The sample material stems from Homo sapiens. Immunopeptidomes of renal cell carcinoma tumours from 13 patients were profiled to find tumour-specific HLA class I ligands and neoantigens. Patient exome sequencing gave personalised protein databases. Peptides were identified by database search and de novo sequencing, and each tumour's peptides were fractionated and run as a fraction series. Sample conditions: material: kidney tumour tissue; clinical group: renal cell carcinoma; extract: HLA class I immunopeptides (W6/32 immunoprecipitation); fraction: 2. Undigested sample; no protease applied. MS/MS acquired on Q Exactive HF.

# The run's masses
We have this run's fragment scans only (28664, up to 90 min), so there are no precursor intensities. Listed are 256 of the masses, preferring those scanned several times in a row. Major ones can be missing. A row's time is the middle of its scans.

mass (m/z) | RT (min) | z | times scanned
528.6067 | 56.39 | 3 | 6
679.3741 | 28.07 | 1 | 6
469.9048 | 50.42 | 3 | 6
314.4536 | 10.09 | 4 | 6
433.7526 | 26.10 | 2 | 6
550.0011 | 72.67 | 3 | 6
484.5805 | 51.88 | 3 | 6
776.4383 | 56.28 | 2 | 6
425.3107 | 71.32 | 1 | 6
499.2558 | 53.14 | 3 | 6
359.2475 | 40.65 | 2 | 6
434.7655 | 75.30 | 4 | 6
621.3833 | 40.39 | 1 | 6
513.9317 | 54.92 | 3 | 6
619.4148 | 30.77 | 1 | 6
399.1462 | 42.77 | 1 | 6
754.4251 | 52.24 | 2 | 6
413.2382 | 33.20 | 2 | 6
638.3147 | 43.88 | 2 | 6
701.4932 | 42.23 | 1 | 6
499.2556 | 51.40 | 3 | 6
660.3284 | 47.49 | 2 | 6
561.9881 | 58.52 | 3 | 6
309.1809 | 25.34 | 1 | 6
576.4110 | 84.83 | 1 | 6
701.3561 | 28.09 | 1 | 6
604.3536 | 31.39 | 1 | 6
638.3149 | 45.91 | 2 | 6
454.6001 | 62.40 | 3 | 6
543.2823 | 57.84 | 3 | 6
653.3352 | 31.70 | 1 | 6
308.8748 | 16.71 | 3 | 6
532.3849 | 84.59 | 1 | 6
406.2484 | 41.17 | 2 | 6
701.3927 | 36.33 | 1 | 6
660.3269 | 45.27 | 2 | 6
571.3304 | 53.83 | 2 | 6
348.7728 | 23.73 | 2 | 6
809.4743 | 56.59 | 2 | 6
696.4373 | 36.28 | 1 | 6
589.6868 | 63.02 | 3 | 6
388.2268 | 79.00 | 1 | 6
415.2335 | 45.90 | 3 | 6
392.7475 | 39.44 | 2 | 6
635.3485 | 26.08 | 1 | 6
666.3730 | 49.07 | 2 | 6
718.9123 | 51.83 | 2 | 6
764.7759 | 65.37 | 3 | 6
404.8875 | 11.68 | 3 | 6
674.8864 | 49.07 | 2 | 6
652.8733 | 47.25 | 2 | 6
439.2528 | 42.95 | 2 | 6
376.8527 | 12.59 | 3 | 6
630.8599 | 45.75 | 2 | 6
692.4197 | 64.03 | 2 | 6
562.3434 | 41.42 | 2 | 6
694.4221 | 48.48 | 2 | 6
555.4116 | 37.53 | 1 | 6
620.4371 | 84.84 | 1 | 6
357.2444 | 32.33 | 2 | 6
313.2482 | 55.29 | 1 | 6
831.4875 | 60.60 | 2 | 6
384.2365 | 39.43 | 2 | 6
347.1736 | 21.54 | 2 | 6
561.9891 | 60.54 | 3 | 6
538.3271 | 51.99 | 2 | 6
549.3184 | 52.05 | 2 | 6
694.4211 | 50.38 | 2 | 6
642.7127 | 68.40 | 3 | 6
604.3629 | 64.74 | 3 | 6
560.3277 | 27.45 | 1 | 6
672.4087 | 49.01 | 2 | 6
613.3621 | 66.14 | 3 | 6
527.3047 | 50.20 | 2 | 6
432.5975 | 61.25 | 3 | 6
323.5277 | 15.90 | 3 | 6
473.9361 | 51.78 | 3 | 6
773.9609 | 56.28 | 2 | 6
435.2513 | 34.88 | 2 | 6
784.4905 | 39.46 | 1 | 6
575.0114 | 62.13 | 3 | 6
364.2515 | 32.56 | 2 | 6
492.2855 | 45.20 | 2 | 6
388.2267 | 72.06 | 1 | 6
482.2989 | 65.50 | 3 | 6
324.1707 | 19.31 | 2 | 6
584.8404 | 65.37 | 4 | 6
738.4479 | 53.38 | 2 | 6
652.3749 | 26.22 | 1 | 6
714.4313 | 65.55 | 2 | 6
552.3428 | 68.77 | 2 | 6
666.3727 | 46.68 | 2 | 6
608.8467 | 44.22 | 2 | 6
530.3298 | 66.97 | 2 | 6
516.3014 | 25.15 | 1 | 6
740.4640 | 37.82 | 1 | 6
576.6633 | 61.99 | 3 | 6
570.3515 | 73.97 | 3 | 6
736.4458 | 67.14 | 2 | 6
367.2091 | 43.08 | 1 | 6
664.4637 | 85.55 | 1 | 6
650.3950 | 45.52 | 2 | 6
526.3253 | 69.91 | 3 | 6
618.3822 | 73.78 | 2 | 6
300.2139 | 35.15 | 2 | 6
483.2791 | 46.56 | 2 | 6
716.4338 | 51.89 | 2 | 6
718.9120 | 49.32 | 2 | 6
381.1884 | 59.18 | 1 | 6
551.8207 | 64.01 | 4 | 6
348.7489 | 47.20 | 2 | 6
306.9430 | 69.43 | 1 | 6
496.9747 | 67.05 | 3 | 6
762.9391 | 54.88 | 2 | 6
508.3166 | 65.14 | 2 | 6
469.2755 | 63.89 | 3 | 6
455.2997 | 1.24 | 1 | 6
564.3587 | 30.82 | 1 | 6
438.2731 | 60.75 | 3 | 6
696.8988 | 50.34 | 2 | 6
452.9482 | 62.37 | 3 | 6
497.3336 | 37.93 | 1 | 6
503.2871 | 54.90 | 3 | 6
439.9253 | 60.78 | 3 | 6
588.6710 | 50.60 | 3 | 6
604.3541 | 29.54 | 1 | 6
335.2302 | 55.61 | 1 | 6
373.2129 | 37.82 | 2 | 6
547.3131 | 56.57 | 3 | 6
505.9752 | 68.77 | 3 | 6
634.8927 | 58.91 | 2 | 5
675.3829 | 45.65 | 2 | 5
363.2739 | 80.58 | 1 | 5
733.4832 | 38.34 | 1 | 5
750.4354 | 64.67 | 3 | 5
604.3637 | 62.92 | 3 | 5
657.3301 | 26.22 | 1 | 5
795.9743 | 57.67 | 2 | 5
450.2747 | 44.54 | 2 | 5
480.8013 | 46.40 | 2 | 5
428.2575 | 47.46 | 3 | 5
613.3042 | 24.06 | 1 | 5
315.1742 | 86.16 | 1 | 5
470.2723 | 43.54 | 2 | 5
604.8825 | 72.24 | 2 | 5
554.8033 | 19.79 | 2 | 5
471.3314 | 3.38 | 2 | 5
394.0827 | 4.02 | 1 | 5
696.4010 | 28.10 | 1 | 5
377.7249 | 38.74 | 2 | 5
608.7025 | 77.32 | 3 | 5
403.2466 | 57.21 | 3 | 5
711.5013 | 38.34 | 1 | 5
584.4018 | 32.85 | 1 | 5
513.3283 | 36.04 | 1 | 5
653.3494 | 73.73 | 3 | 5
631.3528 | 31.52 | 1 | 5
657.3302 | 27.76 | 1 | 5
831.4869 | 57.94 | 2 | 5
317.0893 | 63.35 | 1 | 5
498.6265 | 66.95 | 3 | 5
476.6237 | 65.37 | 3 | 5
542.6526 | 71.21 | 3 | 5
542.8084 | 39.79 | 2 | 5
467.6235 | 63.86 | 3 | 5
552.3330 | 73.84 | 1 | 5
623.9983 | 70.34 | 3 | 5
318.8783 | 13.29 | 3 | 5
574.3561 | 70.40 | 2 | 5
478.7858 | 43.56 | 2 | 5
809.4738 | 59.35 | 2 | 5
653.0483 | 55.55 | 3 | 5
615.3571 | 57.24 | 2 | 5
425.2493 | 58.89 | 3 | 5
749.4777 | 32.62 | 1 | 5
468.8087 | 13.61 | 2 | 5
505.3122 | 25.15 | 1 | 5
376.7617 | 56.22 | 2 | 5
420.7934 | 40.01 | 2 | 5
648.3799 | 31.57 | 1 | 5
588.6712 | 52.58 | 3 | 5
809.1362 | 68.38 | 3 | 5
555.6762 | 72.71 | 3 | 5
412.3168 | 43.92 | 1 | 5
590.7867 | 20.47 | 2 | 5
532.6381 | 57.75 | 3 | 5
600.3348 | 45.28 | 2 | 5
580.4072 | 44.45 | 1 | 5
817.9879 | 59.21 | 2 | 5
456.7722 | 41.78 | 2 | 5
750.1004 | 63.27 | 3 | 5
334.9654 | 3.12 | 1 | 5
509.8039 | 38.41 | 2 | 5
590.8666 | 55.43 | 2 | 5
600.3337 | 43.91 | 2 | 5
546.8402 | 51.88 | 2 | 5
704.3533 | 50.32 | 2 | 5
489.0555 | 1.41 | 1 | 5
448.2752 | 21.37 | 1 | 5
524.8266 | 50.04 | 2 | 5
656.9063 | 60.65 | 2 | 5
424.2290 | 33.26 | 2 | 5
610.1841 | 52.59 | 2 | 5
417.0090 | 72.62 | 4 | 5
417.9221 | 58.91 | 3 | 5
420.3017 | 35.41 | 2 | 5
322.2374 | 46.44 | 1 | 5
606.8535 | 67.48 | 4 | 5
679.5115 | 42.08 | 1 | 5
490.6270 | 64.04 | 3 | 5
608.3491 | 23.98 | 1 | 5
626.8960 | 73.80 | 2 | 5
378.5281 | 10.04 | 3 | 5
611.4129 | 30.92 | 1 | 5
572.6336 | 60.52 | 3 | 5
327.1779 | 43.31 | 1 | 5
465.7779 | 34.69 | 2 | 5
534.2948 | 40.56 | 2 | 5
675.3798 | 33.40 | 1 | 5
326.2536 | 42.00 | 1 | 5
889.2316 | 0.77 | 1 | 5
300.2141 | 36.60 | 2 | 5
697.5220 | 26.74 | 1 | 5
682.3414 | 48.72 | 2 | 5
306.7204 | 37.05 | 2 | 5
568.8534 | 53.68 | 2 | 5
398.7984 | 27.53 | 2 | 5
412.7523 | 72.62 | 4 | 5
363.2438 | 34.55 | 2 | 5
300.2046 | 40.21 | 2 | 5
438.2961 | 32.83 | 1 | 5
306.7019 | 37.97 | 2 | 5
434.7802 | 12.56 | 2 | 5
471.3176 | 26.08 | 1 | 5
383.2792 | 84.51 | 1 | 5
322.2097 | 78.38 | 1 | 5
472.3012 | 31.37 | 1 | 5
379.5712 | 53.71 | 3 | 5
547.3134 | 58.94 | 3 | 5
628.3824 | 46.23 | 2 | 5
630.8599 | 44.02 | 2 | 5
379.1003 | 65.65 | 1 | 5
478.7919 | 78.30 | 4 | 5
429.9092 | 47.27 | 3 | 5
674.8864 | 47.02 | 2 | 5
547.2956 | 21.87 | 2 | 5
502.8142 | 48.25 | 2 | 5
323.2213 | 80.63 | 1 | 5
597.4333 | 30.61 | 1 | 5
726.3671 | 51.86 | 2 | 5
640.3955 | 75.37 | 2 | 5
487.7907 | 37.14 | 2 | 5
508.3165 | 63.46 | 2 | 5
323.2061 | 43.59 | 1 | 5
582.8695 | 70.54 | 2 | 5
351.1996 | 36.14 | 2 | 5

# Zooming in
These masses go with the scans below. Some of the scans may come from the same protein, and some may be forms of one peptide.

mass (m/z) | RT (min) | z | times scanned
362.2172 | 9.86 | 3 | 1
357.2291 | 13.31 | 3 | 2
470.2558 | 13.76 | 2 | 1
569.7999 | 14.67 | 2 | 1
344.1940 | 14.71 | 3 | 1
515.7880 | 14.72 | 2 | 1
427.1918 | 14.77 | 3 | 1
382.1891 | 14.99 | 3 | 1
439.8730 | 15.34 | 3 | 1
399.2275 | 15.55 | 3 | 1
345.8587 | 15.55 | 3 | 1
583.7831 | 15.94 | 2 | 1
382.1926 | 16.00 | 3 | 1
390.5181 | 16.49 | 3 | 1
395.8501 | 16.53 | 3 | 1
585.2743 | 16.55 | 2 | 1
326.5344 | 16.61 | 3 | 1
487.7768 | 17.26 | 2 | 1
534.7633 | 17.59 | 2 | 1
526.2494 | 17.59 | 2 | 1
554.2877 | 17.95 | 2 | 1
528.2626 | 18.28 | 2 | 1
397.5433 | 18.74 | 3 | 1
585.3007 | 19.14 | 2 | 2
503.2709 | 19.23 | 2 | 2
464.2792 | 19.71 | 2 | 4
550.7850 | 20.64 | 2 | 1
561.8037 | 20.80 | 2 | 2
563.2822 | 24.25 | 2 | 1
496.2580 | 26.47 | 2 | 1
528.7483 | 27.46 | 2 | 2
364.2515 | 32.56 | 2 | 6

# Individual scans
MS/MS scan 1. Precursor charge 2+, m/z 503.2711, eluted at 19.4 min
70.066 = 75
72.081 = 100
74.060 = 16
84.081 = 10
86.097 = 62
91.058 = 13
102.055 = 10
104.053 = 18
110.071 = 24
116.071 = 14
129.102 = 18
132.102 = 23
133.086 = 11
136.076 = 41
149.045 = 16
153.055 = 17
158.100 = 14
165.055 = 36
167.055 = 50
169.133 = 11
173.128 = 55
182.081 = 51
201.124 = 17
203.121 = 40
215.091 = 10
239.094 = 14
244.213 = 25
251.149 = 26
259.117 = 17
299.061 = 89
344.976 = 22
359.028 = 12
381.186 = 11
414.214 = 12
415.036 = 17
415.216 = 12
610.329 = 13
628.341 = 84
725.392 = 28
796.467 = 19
Peaks accounted for:
y1 +Y 182.081
b2 +SL 201.124
b6 628.341
b7 +P 725.392
b6-H2O 610.329
a2 173.128
P immonium 70.066
V immonium 72.081
L/I immonium 86.097
Y immonium 136.076
Candidate sequences:
1. SLRVGDPVY (confidence 99%)
Protein: Mitochondrial amidoxime reducing component 2 (MTARC2, Q969Z3)

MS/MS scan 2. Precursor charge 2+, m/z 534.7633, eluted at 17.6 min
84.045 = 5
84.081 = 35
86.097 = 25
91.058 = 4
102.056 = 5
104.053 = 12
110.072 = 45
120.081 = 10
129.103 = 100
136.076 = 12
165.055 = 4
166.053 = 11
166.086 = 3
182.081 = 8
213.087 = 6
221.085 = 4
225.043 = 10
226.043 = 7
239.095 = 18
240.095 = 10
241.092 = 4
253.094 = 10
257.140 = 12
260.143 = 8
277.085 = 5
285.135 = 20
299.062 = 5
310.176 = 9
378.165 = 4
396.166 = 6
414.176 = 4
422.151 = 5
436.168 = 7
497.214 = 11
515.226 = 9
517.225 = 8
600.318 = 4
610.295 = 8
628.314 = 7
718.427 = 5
Peaks accounted for:
y1 +Y 182.081
y2 +K 310.176
b2 +HF 285.135
b3 +E 414.176
b4 +T 515.226
b5 +I 628.314
b3-H2O 396.166
b4-H2O 497.214
b5-H2O 610.295
a2 257.140
a5 600.318
int MK 260.143
int FET 378.165
E-H2O immonium 84.045
K-NH3 immonium 84.081
L/I immonium 86.097
E immonium 102.056
M immonium 104.053
H immonium 110.072
F immonium 120.081
Y immonium 136.076
Candidate sequences:
1. HFETIMKY (confidence 99%)
Protein: Bifunctional glutamate/proline--tRNA ligase (EPRS1, P07814)

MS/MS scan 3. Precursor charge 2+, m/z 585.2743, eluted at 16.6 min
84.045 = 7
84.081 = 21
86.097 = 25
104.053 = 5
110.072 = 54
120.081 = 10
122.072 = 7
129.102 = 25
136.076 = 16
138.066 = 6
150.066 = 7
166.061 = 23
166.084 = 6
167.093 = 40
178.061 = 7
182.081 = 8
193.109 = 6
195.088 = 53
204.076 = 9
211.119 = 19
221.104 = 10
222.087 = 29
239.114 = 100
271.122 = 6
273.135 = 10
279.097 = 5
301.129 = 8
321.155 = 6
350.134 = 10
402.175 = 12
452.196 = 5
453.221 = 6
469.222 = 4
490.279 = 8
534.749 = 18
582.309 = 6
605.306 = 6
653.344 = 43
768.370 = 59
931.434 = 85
Peaks accounted for:
y1 +Y 182.081
y3 +MR 469.222
y4 +I 582.309
y5 +A 653.344
y6 +D 768.370
y7 +Y 931.434
y8++ +H 534.749
b2 +TH 239.114
b3 +Y 402.175
y2-NH3 321.155
y3-NH3 452.196
b2-H2O 221.104
a2 211.119
int HY-CO 273.135
int YD 279.097
int HY 301.129
int YDA 350.134
L/I immonium 86.097
M immonium 104.053
H immonium 110.072
Y immonium 136.076
Candidate sequences:
1. THYDAIMRY (confidence 99%)
Protein: ER degradation-enhancing alpha-mannosidase-like protein 3 (EDEM3, Q9BZQ6)

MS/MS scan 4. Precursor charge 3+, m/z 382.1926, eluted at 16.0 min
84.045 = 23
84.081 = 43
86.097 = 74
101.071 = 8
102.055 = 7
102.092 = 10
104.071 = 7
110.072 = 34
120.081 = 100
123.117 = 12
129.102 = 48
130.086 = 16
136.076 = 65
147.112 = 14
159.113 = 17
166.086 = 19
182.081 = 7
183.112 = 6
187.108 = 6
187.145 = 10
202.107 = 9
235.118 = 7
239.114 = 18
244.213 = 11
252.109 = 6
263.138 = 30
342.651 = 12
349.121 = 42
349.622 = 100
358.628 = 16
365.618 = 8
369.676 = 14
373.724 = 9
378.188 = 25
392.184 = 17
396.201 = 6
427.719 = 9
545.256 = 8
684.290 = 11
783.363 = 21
Peaks accounted for:
y1 +F 166.086
y2 +P 263.138
b2 +TH 239.114
b6 684.290
b6++ 342.651
b7 +V 783.363
b7++ 392.184
K-NH3 immonium 84.081
H immonium 110.072
F immonium 120.081
Candidate sequences:
1. THKDSDVVPF (confidence 99%)
Protein: SH3 and multiple ankyrin repeat domains protein 3 (SHANK3, Q9BYB0)

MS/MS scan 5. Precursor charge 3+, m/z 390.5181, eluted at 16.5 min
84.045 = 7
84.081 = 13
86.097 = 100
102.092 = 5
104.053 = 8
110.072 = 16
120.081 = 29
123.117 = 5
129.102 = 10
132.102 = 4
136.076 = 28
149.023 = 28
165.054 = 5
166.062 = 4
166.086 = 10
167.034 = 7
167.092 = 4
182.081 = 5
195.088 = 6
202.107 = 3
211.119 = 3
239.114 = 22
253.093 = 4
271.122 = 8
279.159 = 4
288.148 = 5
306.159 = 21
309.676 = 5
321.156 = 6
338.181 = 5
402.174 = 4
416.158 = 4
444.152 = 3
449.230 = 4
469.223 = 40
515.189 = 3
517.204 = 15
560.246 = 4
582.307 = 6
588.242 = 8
Same neutral mass as scan 3, in a different charge state and at about the same time. The peaks in common include scan 3's b2, b3, y1, y3 and y4.
Peaks accounted for:
y1 +Y 182.081
y2 +R 338.181
y3 +M 469.223
y4 +I 582.307
b2 +TH 239.114
b3 +Y 402.174
b4 +D 517.204
b5 +A 588.242
y2-NH3 321.156
a2 211.119
a5 560.246
int MR 288.148
int HYD 416.158
L/I immonium 86.097
M immonium 104.053
H immonium 110.072
Y immonium 136.076
Candidate sequences:
1. THYDAIMRY (confidence 99%)
Protein: ER degradation-enhancing alpha-mannosidase-like protein 3 (EDEM3, Q9BZQ6)

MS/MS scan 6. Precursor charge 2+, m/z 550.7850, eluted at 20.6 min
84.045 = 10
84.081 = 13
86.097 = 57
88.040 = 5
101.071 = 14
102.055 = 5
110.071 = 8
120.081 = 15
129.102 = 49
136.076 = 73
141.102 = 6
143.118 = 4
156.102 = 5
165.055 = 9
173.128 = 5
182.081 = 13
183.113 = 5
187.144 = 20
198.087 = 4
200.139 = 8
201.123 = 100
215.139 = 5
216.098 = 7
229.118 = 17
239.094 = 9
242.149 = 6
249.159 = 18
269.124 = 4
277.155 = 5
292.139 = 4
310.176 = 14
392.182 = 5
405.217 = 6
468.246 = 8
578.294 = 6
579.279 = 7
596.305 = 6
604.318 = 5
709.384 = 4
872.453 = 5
Peaks accounted for:
y1 +Y 182.081
y2 +K 310.176
y4 +SA 468.246
y5 +Q 596.305
y6 +I 709.384
y7 +Y 872.453
b2 +DI 229.118
b3 +Y 392.182
y5-H2O 578.294
y5-NH3 579.279
a1 88.040
a2 201.123
int QS-H2O 198.087
int AK 200.139
int QS 216.098
int IQ 242.149
int IY-CO 249.159
int IY 277.155
Q-NH3 immonium 84.045
K-NH3 immonium 84.081
L/I immonium 86.097
Q immonium 101.071
Y immonium 136.076
Candidate sequences:
1. DIYIQSAKY (confidence 99%)
Protein: Tetratricopeptide repeat protein 21B (TTC21B, Q7Z4L5)

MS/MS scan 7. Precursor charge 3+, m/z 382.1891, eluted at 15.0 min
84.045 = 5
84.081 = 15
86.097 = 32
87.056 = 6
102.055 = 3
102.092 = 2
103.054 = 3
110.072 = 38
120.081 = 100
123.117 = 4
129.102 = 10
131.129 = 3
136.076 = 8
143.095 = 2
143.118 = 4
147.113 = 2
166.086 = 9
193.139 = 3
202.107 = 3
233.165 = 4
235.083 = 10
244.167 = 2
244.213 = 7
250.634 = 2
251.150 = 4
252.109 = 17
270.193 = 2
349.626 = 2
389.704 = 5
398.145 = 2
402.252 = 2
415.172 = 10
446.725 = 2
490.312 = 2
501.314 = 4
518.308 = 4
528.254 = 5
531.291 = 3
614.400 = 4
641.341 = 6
Peaks accounted for:
y1 +F 166.086
b2 +NH 252.109
b3 +Y 415.172
b4 +I 528.254
b5 +L 641.341
b6++ +H 389.704
b7++ +N 446.725
b2-NH3 235.083
b3-NH3 398.145
a1 87.056
int LH 251.150
L/I immonium 86.097
H immonium 110.072
F immonium 120.081
Y immonium 136.076
Candidate sequences:
1. NHYILHNSF (confidence 99%)
Protein: Protein mono-ADP-ribosyltransferase TIPARP (TIPARP, Q7Z3E1)

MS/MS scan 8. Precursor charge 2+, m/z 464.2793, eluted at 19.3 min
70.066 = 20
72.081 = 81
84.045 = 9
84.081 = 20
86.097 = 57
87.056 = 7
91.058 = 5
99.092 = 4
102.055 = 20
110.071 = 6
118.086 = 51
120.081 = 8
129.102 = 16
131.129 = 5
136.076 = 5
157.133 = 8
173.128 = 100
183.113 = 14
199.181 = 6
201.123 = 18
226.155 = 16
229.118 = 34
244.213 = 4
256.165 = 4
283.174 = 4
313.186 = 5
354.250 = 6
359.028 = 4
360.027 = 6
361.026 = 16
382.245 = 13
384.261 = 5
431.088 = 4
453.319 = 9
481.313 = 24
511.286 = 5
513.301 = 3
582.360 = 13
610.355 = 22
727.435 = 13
Peaks accounted for:
y1 +V 118.086
y7 727.435
b2 +SL 201.123
b6 582.360
y2-H2O 229.118
b2-H2O 183.113
b6-NH3++ 283.174
a2 173.128
int PK 226.155
int GVV 256.165
int PKGV 382.245
int KGVV 384.261
int PKGVV 481.313
int PKGVVE 610.355
P immonium 70.066
V immonium 72.081
E-H2O immonium 84.045
K-NH3 immonium 84.081
L/I immonium 86.097
E immonium 102.055
Candidate sequences:
1. SLPKGVVEV (confidence 90%)
Protein: Serpin H1 (SERPINH1, P50454)

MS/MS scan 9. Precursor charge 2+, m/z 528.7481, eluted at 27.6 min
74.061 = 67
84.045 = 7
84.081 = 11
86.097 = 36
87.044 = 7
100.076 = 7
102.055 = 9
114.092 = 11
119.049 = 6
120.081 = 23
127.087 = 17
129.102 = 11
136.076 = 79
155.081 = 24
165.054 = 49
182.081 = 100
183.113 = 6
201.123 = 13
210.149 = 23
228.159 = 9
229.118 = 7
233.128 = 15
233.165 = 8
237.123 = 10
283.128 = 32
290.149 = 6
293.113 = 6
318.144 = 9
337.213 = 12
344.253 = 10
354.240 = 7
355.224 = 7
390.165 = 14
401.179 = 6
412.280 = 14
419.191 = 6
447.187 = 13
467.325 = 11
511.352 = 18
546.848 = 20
Peaks accounted for:
y1 +Y 182.081
y2 +T 283.128
b2 +GP 155.081
b3 +Y 318.144
b4 +E 447.187
a2 127.087
a3 290.149
a4 419.191
int PYE 390.165
T immonium 74.061
E-H2O immonium 84.045
E immonium 102.055
Y immonium 136.076
Candidate sequences:
1. GPYEVEVTY (confidence 99%)
Protein: Filamin-A (FLNA, P21333)

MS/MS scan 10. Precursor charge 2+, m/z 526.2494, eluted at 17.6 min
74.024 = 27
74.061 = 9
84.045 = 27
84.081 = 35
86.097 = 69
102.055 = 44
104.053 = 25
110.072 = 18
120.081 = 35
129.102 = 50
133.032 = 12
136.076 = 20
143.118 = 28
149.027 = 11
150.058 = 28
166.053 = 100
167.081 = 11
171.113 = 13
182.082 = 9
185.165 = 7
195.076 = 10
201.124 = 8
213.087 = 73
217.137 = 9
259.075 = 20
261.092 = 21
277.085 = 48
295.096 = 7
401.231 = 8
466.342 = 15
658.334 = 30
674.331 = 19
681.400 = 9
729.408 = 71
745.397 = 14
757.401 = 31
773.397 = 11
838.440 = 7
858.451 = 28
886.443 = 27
Peaks accounted for:
y1 +M(+15.99) 166.053
y2 +E 295.096
b3 +MLR 401.231
b6 +EAG 658.334
b7 +V 757.401
b8 +E 886.443
y2-H2O 277.085
a2 217.137
a7 729.408
a8 858.451
E-H2O immonium 84.045
L/I immonium 86.097
E immonium 102.055
M immonium 104.053
Candidate sequences:
1. MLREAGVEM(+15.99) (confidence 99%)
Protein: Aspartate--tRNA ligase, cytoplasmic (DARS1, P14868)

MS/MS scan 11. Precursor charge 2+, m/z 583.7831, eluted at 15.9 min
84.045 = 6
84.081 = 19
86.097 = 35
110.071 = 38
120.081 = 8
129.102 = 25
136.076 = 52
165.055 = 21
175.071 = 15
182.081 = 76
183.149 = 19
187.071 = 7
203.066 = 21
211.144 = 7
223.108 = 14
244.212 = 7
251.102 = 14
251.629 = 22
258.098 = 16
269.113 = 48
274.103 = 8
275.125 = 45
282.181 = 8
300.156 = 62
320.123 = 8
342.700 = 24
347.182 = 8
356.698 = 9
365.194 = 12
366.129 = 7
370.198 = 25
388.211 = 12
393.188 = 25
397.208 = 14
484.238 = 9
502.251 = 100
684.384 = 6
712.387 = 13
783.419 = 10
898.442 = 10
Peaks accounted for:
y1 +Y 182.081
y2 +S 269.113
b2 +HH 275.125
b3 +L 388.211
b4 +N 502.251
b5++ +P 300.156
b6 +L 712.387
b6++ 356.698
b7 +A 783.419
y2-H2O 251.102
y3-H2O 366.129
b3-H2O 370.198
b4-H2O 484.238
int DS-CO 175.071
int PL-CO 183.149
int AD 187.071
int DS 203.066
int PL 211.144
int ADS 274.103
int PLA 282.181
int HLN 365.194
int PLAD 397.208
L/I immonium 86.097
H immonium 110.071
Y immonium 136.076
Candidate sequences:
1. HHLNPLADSY (confidence 99%)
Protein: AT-rich interactive domain-containing protein 5B (ARID5B, Q14865)

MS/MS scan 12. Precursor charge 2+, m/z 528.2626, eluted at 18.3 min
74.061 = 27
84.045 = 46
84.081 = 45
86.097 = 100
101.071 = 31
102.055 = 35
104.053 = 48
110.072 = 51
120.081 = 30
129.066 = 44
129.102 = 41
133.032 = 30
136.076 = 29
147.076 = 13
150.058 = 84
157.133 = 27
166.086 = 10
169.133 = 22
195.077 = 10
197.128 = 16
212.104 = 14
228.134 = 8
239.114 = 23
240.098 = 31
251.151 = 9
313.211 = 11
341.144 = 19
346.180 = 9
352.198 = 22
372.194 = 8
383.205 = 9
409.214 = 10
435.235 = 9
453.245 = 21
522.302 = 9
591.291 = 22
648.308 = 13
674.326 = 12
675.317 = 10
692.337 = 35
Peaks accounted for:
y1 +M 150.058
y3 +PV 346.180
b2-H2O 240.098
b3-H2O 341.144
b5-H2O 591.291
b6-H2O 692.337
a1 102.055
int PV-CO 169.133
int PV 197.128
int HT 239.114
int LH 251.151
int TLH 352.198
int HTPV 435.235
int TLHT 453.245
T immonium 74.061
E-H2O immonium 84.045
L/I immonium 86.097
Q immonium 101.071
M immonium 104.053
H immonium 110.072
Candidate sequences:
1. EQTLHTPVM (confidence 90%)
Protein: Cohesin subunit SA-2 (STAG2, Q8N3U4)

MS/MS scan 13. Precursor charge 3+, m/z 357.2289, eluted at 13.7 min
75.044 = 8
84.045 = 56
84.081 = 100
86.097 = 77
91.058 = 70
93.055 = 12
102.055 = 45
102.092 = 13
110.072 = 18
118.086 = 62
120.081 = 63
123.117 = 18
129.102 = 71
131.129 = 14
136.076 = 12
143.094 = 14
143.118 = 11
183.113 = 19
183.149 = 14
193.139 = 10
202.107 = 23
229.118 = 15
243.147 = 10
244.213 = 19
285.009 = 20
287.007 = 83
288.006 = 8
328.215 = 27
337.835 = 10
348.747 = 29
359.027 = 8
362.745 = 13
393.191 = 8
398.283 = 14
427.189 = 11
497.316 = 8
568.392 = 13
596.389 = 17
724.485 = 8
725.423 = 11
Peaks accounted for:
y1 +V 118.086
b7 724.485
b7++ 362.745
y2-H2O 229.118
E-H2O immonium 84.045
K-NH3 immonium 84.081
L/I immonium 86.097
E immonium 102.055
Candidate sequences:
1. KVAGRVIVEV (confidence 60%)
Protein: Thioredoxin-interacting protein (TXNIP, Q9H3M7), if the peptide is right

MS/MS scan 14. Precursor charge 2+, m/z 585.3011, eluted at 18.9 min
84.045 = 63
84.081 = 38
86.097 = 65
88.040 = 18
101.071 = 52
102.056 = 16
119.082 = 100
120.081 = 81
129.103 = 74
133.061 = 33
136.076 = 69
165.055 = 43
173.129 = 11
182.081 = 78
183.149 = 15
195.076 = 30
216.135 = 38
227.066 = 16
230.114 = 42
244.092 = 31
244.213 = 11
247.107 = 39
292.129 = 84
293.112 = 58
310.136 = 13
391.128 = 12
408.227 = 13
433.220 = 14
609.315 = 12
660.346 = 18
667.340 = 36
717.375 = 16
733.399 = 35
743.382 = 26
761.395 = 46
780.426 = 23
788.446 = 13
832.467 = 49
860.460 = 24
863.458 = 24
Peaks accounted for:
y1 +Y 182.081
y2 +Q 310.136
b3 +FER 433.220
b5 +IN 660.346
b6 +T 761.395
b7 +V 860.460
y2-H2O 292.129
y2-NH3 293.112
b6-H2O 743.382
a6 733.399
a7 832.467
E-H2O immonium 84.045
L/I immonium 86.097
Q immonium 101.071
E immonium 102.056
F immonium 120.081
Y immonium 136.076
Candidate sequences:
1. FERINTVQY (confidence 99%)
Protein: Zinc finger-containing ubiquitin peptidase 1 (ZUP1, Q96AP4)

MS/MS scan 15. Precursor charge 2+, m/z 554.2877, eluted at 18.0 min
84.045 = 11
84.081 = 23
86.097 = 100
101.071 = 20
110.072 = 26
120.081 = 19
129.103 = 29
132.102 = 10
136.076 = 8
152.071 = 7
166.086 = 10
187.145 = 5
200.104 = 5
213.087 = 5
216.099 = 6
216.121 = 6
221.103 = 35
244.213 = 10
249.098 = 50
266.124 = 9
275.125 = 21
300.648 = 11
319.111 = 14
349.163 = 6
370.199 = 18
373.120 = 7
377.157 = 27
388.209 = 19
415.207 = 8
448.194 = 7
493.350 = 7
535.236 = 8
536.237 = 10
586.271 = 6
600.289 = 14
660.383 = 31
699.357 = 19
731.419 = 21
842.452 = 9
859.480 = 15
Peaks accounted for:
y1 +F 166.086
y5 660.383
y6 +A 731.419
y7 +Q 859.480
b2 +(-17.03)-QH 249.098
b3 +Q 377.157
b4 +A 448.194
b7++ +PRQ 415.207
y7-NH3 842.452
a1 84.045
a2 221.103
a3 349.163
int QA 200.104
int HQ 266.124
L/I immonium 86.097
Q immonium 101.071
H immonium 110.072
F immonium 120.081
Candidate sequences:
1. (-17.03)-QHQAPRQLF (confidence 99%)
Protein: pre-mRNA 3' end processing protein WDR33 (WDR33, Q9C0J8)

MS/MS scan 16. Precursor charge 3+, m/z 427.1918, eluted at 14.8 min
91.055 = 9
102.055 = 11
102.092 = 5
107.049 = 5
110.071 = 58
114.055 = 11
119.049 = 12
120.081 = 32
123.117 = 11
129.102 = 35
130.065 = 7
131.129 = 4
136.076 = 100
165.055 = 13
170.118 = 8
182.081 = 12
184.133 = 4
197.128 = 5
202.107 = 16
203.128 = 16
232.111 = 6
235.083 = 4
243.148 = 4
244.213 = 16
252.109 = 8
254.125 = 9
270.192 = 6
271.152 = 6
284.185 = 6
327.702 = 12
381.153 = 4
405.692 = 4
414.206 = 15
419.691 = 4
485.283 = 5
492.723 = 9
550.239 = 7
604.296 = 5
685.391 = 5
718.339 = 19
Peaks accounted for:
y1 +Y 182.081
b2 +NR 271.152
b4 +WF 604.296
b5 +N 718.339
b7++ +HE 492.723
b2-NH3 254.125
b6-NH3++ 419.691
int NH 252.109
E immonium 102.055
H immonium 110.071
F immonium 120.081
Y immonium 136.076
Candidate sequences:
1. NRWFNHENY (confidence 99%)
Protein: Flavin-containing monooxygenase 2 (FMO2, Q99518)

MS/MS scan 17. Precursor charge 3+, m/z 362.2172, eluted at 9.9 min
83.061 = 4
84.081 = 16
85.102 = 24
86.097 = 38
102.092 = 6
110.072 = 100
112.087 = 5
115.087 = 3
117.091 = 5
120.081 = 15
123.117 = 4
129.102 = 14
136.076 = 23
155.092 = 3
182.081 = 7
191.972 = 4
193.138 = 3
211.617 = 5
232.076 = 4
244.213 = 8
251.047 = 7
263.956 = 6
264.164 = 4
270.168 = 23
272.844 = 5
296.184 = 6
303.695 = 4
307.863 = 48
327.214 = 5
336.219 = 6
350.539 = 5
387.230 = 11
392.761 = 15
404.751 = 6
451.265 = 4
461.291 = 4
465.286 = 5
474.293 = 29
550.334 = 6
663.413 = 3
Peaks accounted for:
y1 +Y 182.081
y3 +RL 451.265
y4 +V 550.334
y5 +L 663.413
y7++ +QR 474.293
b3++ +HQR 211.617
b6-NH3++ 387.230
L/I immonium 86.097
H immonium 110.072
R-NH3 immonium 112.087
Y immonium 136.076
Candidate sequences:
1. HQRLVRLY (confidence 99%)
Protein: Tyrosine-protein kinase Lck (LCK, P06239)

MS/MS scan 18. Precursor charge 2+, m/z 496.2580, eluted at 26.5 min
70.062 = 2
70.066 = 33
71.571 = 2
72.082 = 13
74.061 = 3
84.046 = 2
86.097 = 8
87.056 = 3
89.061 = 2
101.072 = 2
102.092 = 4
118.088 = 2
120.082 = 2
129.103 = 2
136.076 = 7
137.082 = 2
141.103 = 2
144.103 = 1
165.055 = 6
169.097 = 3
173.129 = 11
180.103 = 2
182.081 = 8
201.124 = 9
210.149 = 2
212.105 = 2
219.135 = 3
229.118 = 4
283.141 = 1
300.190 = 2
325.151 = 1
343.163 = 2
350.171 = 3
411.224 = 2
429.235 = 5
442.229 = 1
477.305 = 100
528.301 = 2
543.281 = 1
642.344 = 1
Peaks accounted for:
y1 +Y 182.081
y3 +PA 350.171
b2 +SL 201.124
b3 +V 300.190
b4 +E 429.235
b5 +V 528.301
b6 +N 642.344
b4-H2O 411.224
a2 173.129
int NPA 283.141
int EVN-H2O 325.151
int EVN 343.163
int VEVN 442.229
P immonium 70.066
V immonium 72.082
E-H2O immonium 84.046
L/I immonium 86.097
N immonium 87.056
Y immonium 136.076
Candidate sequences:
1. SLVEVNPAY (confidence 99%)
Protein: E3 ubiquitin-protein ligase TM129 (TMEM129, A0AVI4)

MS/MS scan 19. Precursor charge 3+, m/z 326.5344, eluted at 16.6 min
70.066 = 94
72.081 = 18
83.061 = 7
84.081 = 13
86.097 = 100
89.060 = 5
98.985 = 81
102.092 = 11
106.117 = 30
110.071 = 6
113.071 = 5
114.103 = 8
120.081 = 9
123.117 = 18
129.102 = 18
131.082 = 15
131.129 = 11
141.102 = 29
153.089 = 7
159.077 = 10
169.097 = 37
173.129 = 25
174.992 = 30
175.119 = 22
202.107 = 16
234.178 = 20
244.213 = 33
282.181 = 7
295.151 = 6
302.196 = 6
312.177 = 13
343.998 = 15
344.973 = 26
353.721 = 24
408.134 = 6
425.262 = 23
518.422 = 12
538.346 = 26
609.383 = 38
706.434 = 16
Peaks accounted for:
y1 +R 175.119
y2 +H 312.177
y3 +I 425.262
y4 +I 538.346
y5 +A 609.383
y6 +P 706.434
y6++ 353.721
b2 +AS 159.077
y2-NH3 295.151
a2 131.082
int PA-CO 141.102
int PA 169.097
int LPA 282.181
P immonium 70.066
L/I immonium 86.097
H immonium 110.071
Candidate sequences:
1. ASLPAIIHR (confidence 99%)
Protein: Type-1 angiotensin II receptor (AGTR1, P30556)

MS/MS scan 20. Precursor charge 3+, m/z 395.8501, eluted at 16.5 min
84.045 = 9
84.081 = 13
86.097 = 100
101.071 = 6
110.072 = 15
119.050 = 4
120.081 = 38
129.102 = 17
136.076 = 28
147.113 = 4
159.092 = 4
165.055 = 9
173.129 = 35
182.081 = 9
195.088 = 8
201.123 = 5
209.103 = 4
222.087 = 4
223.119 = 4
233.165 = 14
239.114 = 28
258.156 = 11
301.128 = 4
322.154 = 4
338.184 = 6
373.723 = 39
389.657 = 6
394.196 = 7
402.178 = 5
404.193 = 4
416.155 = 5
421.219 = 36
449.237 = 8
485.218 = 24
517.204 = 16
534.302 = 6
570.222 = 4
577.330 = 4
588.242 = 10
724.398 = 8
Compared with scan 3, the neutral mass is about 15.99 Da heavier. Shared peaks include scan 3's b2, b3 and y1. Moved by the same mass: scan 3's y3 to 485.218.
Peaks accounted for:
y1 +Y 182.081
y2 +R 338.184
y3 +M(+15.99) 485.218
b2 +TH 239.114
b3 +Y 402.178
b4 +D 517.204
b5 +A 588.242
y3-CH4SO 421.219
y4-CH4SO 534.302
int HY 301.128
int HYD 416.155
L/I immonium 86.097
H immonium 110.072
Y immonium 136.076
Candidate sequences:
1. THYDAIM(+15.99)RY (confidence 99%)
Protein: ER degradation-enhancing alpha-mannosidase-like protein 3 (EDEM3, Q9BZQ6)

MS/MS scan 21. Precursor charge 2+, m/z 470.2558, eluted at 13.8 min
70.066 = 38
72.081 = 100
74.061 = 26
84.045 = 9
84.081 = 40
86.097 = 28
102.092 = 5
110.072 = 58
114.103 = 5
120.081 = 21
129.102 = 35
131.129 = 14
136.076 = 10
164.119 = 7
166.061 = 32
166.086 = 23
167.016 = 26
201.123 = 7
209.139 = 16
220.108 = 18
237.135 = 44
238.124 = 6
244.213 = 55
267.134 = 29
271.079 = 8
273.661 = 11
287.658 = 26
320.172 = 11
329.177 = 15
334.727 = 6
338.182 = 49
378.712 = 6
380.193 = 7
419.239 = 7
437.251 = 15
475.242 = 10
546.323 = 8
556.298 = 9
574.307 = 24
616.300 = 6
Peaks accounted for:
y1 +F 166.086
y2 +T 267.134
b2 +VH 237.135
b3 +T 338.182
b4 +V 437.251
b5 +H 574.307
b5++ 287.658
b3-H2O 320.172
b4-H2O 419.239
b5-H2O 556.298
b7-H2O++ 378.712
a2 209.139
int TV 201.123
int HTVH 475.242
V immonium 72.081
T immonium 74.061
H immonium 110.072
F immonium 120.081
Candidate sequences:
1. VHTVHVTF (confidence 99%)
Protein: Filamin-A (FLNA, P21333)

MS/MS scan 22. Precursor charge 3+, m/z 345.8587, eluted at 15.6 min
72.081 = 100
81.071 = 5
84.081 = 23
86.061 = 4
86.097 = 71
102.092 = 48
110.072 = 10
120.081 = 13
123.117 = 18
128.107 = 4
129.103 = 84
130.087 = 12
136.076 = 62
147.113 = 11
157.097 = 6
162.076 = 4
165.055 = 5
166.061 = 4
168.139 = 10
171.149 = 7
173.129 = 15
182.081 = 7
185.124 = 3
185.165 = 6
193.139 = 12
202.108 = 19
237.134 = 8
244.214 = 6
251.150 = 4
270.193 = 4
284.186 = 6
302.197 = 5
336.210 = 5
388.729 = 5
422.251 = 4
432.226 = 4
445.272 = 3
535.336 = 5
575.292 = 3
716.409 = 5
Peaks accounted for:
y1 +Y 182.081
y3 +HL 432.226
y6 +GKV 716.409
b2 +GV 157.097
a2 129.103
int VH 237.134
int HL 251.150
int GKVH 422.251
V immonium 72.081
K-NH3 immonium 84.081
L/I immonium 86.097
H immonium 110.072
Y immonium 136.076
Candidate sequences:
1. GVYGKVHLY (confidence 65%)
Protein: Fibrocystin (PKHD1, P08F94), if the peptide is right

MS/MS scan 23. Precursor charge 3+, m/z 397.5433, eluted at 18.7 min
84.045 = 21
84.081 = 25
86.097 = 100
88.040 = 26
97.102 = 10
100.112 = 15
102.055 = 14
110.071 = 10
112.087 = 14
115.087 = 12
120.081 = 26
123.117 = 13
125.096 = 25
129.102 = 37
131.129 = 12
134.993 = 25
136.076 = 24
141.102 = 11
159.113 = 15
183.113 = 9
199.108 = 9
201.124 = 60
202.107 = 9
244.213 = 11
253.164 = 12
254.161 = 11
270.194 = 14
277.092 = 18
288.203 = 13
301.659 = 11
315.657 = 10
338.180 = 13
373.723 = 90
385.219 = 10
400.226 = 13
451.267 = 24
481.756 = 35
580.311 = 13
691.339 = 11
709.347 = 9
Peaks accounted for:
y2 +RY 338.180
y3 +I 451.267
y4 +E 580.311
y5 +E 709.347
y7++ +RP 481.756
b3 +DLR 385.219
y5-H2O 691.339
a1 88.040
a2 201.124
E-H2O immonium 84.045
L/I immonium 86.097
E immonium 102.055
R-NH3 immonium 112.087
Y immonium 136.076
Candidate sequences:
1. DLRPEEIRY (confidence 99%)
Protein: Carbohydrate sulfotransferase 14 (CHST14, Q8NCH0)

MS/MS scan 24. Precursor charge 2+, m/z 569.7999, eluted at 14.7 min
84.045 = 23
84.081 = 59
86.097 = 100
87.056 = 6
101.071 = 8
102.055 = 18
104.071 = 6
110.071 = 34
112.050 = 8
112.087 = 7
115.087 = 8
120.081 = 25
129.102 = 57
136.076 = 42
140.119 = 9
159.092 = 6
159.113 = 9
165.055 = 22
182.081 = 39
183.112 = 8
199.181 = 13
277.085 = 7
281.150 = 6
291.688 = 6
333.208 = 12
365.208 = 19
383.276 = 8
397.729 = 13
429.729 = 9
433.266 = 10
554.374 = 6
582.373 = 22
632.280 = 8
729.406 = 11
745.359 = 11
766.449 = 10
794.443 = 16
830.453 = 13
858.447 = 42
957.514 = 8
Peaks accounted for:
y1 +Y 182.081
y2 +V 281.150
b3 +ILR 383.276
b5 +AQ 582.373
b5++ 291.688
b6 +M(+15.99) 729.406
b6++ 365.208
b7 +E 858.447
b7++ 429.729
b8 +V 957.514
a2 199.181
a5 554.374
a7 830.453
int M(+15.99)E 277.085
E-H2O immonium 84.045
L/I immonium 86.097
Q immonium 101.071
E immonium 102.055
R-NH3 immonium 112.087
Y immonium 136.076
Candidate sequences:
1. ILRAQM(+15.99)EVY (confidence 99%)
Protein: Optineurin (OPTN, Q96CV9)

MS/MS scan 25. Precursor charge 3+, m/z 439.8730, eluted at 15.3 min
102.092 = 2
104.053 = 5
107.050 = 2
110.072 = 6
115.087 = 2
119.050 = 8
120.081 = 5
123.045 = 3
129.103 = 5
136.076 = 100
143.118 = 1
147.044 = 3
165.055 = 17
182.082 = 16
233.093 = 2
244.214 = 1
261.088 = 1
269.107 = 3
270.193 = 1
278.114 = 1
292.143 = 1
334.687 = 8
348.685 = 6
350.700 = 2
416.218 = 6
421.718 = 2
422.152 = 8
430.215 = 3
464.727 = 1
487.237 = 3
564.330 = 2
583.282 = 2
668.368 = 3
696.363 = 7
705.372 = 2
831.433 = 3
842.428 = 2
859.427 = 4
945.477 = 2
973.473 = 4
Peaks accounted for:
y1 +Y 182.082
b2 +MH 269.107
b5 +RTG 583.282
b5++ 292.143
b6 +L 696.363
b6++ 348.685
b7 +Y 859.427
b7++ 430.215
b8 +N 973.473
b8++ 487.237
a6 668.368
a7 831.433
a8 945.477
int YN 278.114
M immonium 104.053
H immonium 110.072
Y immonium 136.076
Candidate sequences:
1. MHRTGLYNYY (confidence 99%)
Protein: Serpin H1 (SERPINH1, P50454)

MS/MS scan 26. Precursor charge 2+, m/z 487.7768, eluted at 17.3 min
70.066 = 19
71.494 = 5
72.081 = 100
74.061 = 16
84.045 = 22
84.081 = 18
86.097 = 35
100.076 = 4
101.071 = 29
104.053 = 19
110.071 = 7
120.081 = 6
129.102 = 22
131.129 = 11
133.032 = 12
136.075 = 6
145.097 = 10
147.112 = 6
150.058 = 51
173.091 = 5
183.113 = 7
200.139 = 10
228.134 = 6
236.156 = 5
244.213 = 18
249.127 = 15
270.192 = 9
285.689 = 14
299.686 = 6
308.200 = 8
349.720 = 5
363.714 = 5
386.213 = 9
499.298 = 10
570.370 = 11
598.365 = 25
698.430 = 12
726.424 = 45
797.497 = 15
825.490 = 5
Peaks accounted for:
y1 +M 150.058
y2 +V 249.127
b3 +TQR 386.213
b4 +L 499.298
b5 +V 598.365
b5++ 299.686
b6 +Q 726.424
b6++ 363.714
b7 +V 825.490
a1 74.061
a5 570.370
a6 698.430
a7 797.497
int VQ-CO 200.139
int VQ 228.134
int RL 270.192
V immonium 72.081
Q-NH3 immonium 84.045
L/I immonium 86.097
Q immonium 101.071
M immonium 104.053
Candidate sequences:
1. TQRLVQVM (confidence 98%)
Protein: Peptide deformylase, mitochondrial (PDF, Q9HBH1)

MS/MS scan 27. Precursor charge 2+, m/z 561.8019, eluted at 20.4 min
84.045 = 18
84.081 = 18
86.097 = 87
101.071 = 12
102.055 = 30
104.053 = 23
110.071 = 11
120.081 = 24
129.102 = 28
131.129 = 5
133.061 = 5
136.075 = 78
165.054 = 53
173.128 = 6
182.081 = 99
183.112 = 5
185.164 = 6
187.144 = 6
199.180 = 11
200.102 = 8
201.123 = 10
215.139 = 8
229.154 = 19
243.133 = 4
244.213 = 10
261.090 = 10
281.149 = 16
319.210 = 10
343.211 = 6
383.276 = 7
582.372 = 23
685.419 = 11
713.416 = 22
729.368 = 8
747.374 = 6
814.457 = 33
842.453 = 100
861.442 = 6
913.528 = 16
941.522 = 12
Relative to scan 24, the neutral mass is about 16.00 Da lighter. Recurring here: scan 24's b3, b5, y1 and y2. Shifted by that mass: that scan's b6 to 713.416, b7 to 842.453, b8 to 941.522.
Peaks accounted for:
y1 +Y 182.081
y2 +V 281.149
b3 +ILR 383.276
b5 +AQ 582.372
b6 +M 713.416
b7 +E 842.453
b8 +V 941.522
a2 199.180
a6 685.419
a7 814.457
a8 913.528
int AQ 200.102
int ME 261.090
E-H2O immonium 84.045
L/I immonium 86.097
Q immonium 101.071
E immonium 102.055
M immonium 104.053
Y immonium 136.075
Candidate sequences:
1. ILRAQMEVY (confidence 99%)
Protein: Optineurin (OPTN, Q96CV9)

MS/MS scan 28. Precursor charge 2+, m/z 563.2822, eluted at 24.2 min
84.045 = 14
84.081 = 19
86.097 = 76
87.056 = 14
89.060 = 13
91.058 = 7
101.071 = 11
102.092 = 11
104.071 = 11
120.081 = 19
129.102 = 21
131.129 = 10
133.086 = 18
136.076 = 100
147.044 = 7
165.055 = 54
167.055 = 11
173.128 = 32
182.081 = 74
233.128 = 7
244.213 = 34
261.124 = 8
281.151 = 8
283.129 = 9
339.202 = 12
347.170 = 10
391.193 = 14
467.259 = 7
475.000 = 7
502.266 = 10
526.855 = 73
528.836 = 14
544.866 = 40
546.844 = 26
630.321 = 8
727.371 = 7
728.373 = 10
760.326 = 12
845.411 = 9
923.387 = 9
Peaks accounted for:
y1 +Y 182.081
y2 +V 281.151
b2 +YP 261.124
b4 +LQ 502.266
b5 +Q 630.321
b7 +TN 845.411
a2 233.128
int PLQ 339.202
int PLQQ 467.259
Q-NH3 immonium 84.045
L/I immonium 86.097
N immonium 87.056
Q immonium 101.071
Y immonium 136.076
Candidate sequences:
1. YPLQQTNVY (confidence 85%)
2. KPEFQSQVY (confidence 15%)
Another sequence also explains some of the peaks.
Protein: Semaphorin-5B (SEMA5B, Q9P283)

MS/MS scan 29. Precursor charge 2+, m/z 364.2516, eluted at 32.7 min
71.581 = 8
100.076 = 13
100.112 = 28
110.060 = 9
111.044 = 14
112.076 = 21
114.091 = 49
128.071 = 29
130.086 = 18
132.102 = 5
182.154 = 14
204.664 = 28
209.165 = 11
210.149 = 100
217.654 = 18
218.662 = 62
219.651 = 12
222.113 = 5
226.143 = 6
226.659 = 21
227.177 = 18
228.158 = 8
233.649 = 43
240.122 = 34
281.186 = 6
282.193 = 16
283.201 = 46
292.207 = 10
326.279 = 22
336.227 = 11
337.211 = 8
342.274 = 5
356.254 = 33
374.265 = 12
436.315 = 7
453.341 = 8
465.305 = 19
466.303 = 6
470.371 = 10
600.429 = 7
Peaks accounted for: nothing assigned
Candidate sequences: no reliable match

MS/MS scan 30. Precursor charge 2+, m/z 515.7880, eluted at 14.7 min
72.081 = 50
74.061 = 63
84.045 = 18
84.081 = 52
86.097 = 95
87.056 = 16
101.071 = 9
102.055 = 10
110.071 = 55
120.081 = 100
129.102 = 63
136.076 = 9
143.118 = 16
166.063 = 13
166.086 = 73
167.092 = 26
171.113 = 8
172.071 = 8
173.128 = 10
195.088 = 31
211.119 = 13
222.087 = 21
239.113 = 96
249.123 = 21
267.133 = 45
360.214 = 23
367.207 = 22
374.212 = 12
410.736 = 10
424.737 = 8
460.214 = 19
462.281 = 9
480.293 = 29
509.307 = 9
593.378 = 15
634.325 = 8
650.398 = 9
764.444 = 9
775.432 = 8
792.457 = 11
Peaks accounted for:
y1 +F 166.086
y2 +T 267.133
y7 792.457
b2 +TH 239.113
b3 +K 367.207
b4 +I 480.293
b5 +L 593.378
b6 +G 650.398
b7 +N 764.444
y2-H2O 249.123
y7-NH3 775.432
b4-H2O 462.281
b7-NH3++ 374.212
b8-NH3++ 424.737
a1 74.061
a2 211.119
int LG-CO 143.118
int LG 171.113
int GN 172.071
K-NH3 immonium 84.081
L/I immonium 86.097
N immonium 87.056
H immonium 110.071
F immonium 120.081
Candidate sequences:
1. THKILGNTF (confidence 99%)
Protein: RNA cytidine acetyltransferase (NAT10, Q9H0A0)

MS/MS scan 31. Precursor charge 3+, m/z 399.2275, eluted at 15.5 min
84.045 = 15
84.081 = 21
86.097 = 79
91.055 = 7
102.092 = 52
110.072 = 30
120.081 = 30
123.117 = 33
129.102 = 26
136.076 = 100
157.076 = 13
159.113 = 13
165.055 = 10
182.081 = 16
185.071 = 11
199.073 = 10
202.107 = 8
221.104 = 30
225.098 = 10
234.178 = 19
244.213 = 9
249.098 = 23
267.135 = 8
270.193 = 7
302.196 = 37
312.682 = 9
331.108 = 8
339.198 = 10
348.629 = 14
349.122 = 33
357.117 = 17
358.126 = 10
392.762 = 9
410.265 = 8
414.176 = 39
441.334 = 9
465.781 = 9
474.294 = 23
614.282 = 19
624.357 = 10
Against scan 17, this peptide measures about 111.03 Da heavier. Shared peaks include scan 17's y1 and y7++. Moved by the same mass, divided by the ion's charge: scan 17's b3++ to 267.135 (b4++ here).
Peaks accounted for:
y1 +Y 182.081
y6++ 410.265
y7++ +Q 474.294
b2 +(-17.03)-QH 249.098
b4++ +QR 267.135
y7-NH3++ 465.781
a1 84.045
a2 221.104
int RL 270.193
L/I immonium 86.097
H immonium 110.072
Y immonium 136.076
Candidate sequences:
1. (-17.03)-QHQRLVRLY (confidence 98%)
Protein: Tyrosine-protein kinase Lck (LCK, P06239)

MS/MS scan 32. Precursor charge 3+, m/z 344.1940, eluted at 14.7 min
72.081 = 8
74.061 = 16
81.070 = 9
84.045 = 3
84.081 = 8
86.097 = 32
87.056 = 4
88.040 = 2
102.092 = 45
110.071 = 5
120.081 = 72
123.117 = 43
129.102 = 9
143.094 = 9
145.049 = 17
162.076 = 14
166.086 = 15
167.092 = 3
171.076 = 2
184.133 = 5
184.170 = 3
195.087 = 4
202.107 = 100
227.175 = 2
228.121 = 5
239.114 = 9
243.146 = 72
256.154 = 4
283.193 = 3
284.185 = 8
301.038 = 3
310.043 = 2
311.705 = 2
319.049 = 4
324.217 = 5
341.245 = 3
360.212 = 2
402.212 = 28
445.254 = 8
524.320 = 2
Peaks accounted for:
y1 +F 166.086
b2 +TH 239.114
a1 74.061
K-NH3 immonium 84.081
L/I immonium 86.097
N immonium 87.056
H immonium 110.071
F immonium 120.081
y1 isotope 167.092
Candidate sequences:
1. THKILGNTF (confidence 70%)
Protein: RNA cytidine acetyltransferase (NAT10, Q9H0A0), if the peptide is right

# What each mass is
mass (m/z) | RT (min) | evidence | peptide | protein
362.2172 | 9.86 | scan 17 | HQRLVRLY | LCK
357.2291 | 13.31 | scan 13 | KVAGRVIVEV (uncertain) | TXNIP, if the peptide is right
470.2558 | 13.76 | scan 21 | VHTVHVTF | FLNA
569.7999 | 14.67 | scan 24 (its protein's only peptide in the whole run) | ILRAQM(+15.99)EVY | OPTN (rests on one peptide)
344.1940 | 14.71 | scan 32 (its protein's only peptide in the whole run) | THKILGNTF (uncertain) | NAT10, if the peptide is right (rests on one peptide)
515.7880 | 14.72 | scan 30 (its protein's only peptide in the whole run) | THKILGNTF | NAT10 (rests on one peptide)
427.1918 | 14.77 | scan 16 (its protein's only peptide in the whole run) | NRWFNHENY | FMO2 (rests on one peptide)
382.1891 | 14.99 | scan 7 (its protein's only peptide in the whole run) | NHYILHNSF | TIPARP (rests on one peptide)
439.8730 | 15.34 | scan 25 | MHRTGLYNYY | SERPINH1
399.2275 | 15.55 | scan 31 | (-17.03)-QHQRLVRLY | LCK
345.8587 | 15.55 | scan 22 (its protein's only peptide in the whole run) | GVYGKVHLY (uncertain) | PKHD1, if the peptide is right (rests on one peptide)
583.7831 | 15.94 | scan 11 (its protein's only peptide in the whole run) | HHLNPLADSY | ARID5B (rests on one peptide)
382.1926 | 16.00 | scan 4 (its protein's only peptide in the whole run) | THKDSDVVPF | SHANK3 (rests on one peptide)
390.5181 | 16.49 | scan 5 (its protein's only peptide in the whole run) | THYDAIMRY | EDEM3 (rests on one peptide)
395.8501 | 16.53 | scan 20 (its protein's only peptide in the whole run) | THYDAIM(+15.99)RY | EDEM3 (rests on one peptide)
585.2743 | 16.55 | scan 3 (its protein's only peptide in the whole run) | THYDAIMRY | EDEM3 (rests on one peptide)
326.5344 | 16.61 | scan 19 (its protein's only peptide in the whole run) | ASLPAIIHR | AGTR1 (rests on one peptide)
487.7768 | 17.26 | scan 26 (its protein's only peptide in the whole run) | TQRLVQVM | PDF (rests on one peptide)
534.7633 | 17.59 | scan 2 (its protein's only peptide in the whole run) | HFETIMKY | EPRS1 (rests on one peptide)
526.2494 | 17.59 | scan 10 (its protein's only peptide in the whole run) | MLREAGVEM(+15.99) | DARS1 (rests on one peptide)
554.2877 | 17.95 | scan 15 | (-17.03)-QHQAPRQLF | WDR33
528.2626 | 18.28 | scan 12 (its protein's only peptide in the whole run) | EQTLHTPVM | STAG2 (rests on one peptide)
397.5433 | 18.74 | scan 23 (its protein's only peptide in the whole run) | DLRPEEIRY | CHST14 (rests on one peptide)
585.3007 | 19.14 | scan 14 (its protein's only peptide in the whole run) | FERINTVQY | ZUP1 (rests on one peptide)
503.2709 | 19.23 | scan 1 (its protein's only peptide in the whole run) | SLRVGDPVY | MTARC2 (rests on one peptide)
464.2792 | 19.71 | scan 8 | SLPKGVVEV | SERPINH1
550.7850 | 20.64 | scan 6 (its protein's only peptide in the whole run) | DIYIQSAKY | TTC21B (rests on one peptide)
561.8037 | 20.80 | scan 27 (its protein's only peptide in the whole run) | ILRAQMEVY | OPTN (rests on one peptide)
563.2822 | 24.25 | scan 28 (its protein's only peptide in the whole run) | YPLQQTNVY | SEMA5B (rests on one peptide)
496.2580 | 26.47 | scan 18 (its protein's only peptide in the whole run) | SLVEVNPAY | TMEM129 (rests on one peptide)
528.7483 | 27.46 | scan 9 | GPYEVEVTY | FLNA
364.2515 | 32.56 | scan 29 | unlabelled | -

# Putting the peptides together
- Scans 8 and 25: 2 peptides of Serpin H1 (SERPINH1, P50454). These scans cover residues 237-246 and 305-313 of its 418 residues.
- Scans 9 and 21: 2 peptides of Filamin-A (FLNA, P21333). These scans cover residues 453-460 and 1039-1047 of its 2647 residues.
- Scans 17 and 31: 2 peptides of Tyrosine-protein kinase Lck (LCK, P06239). These scans cover residues 296-304 of its 509 residues.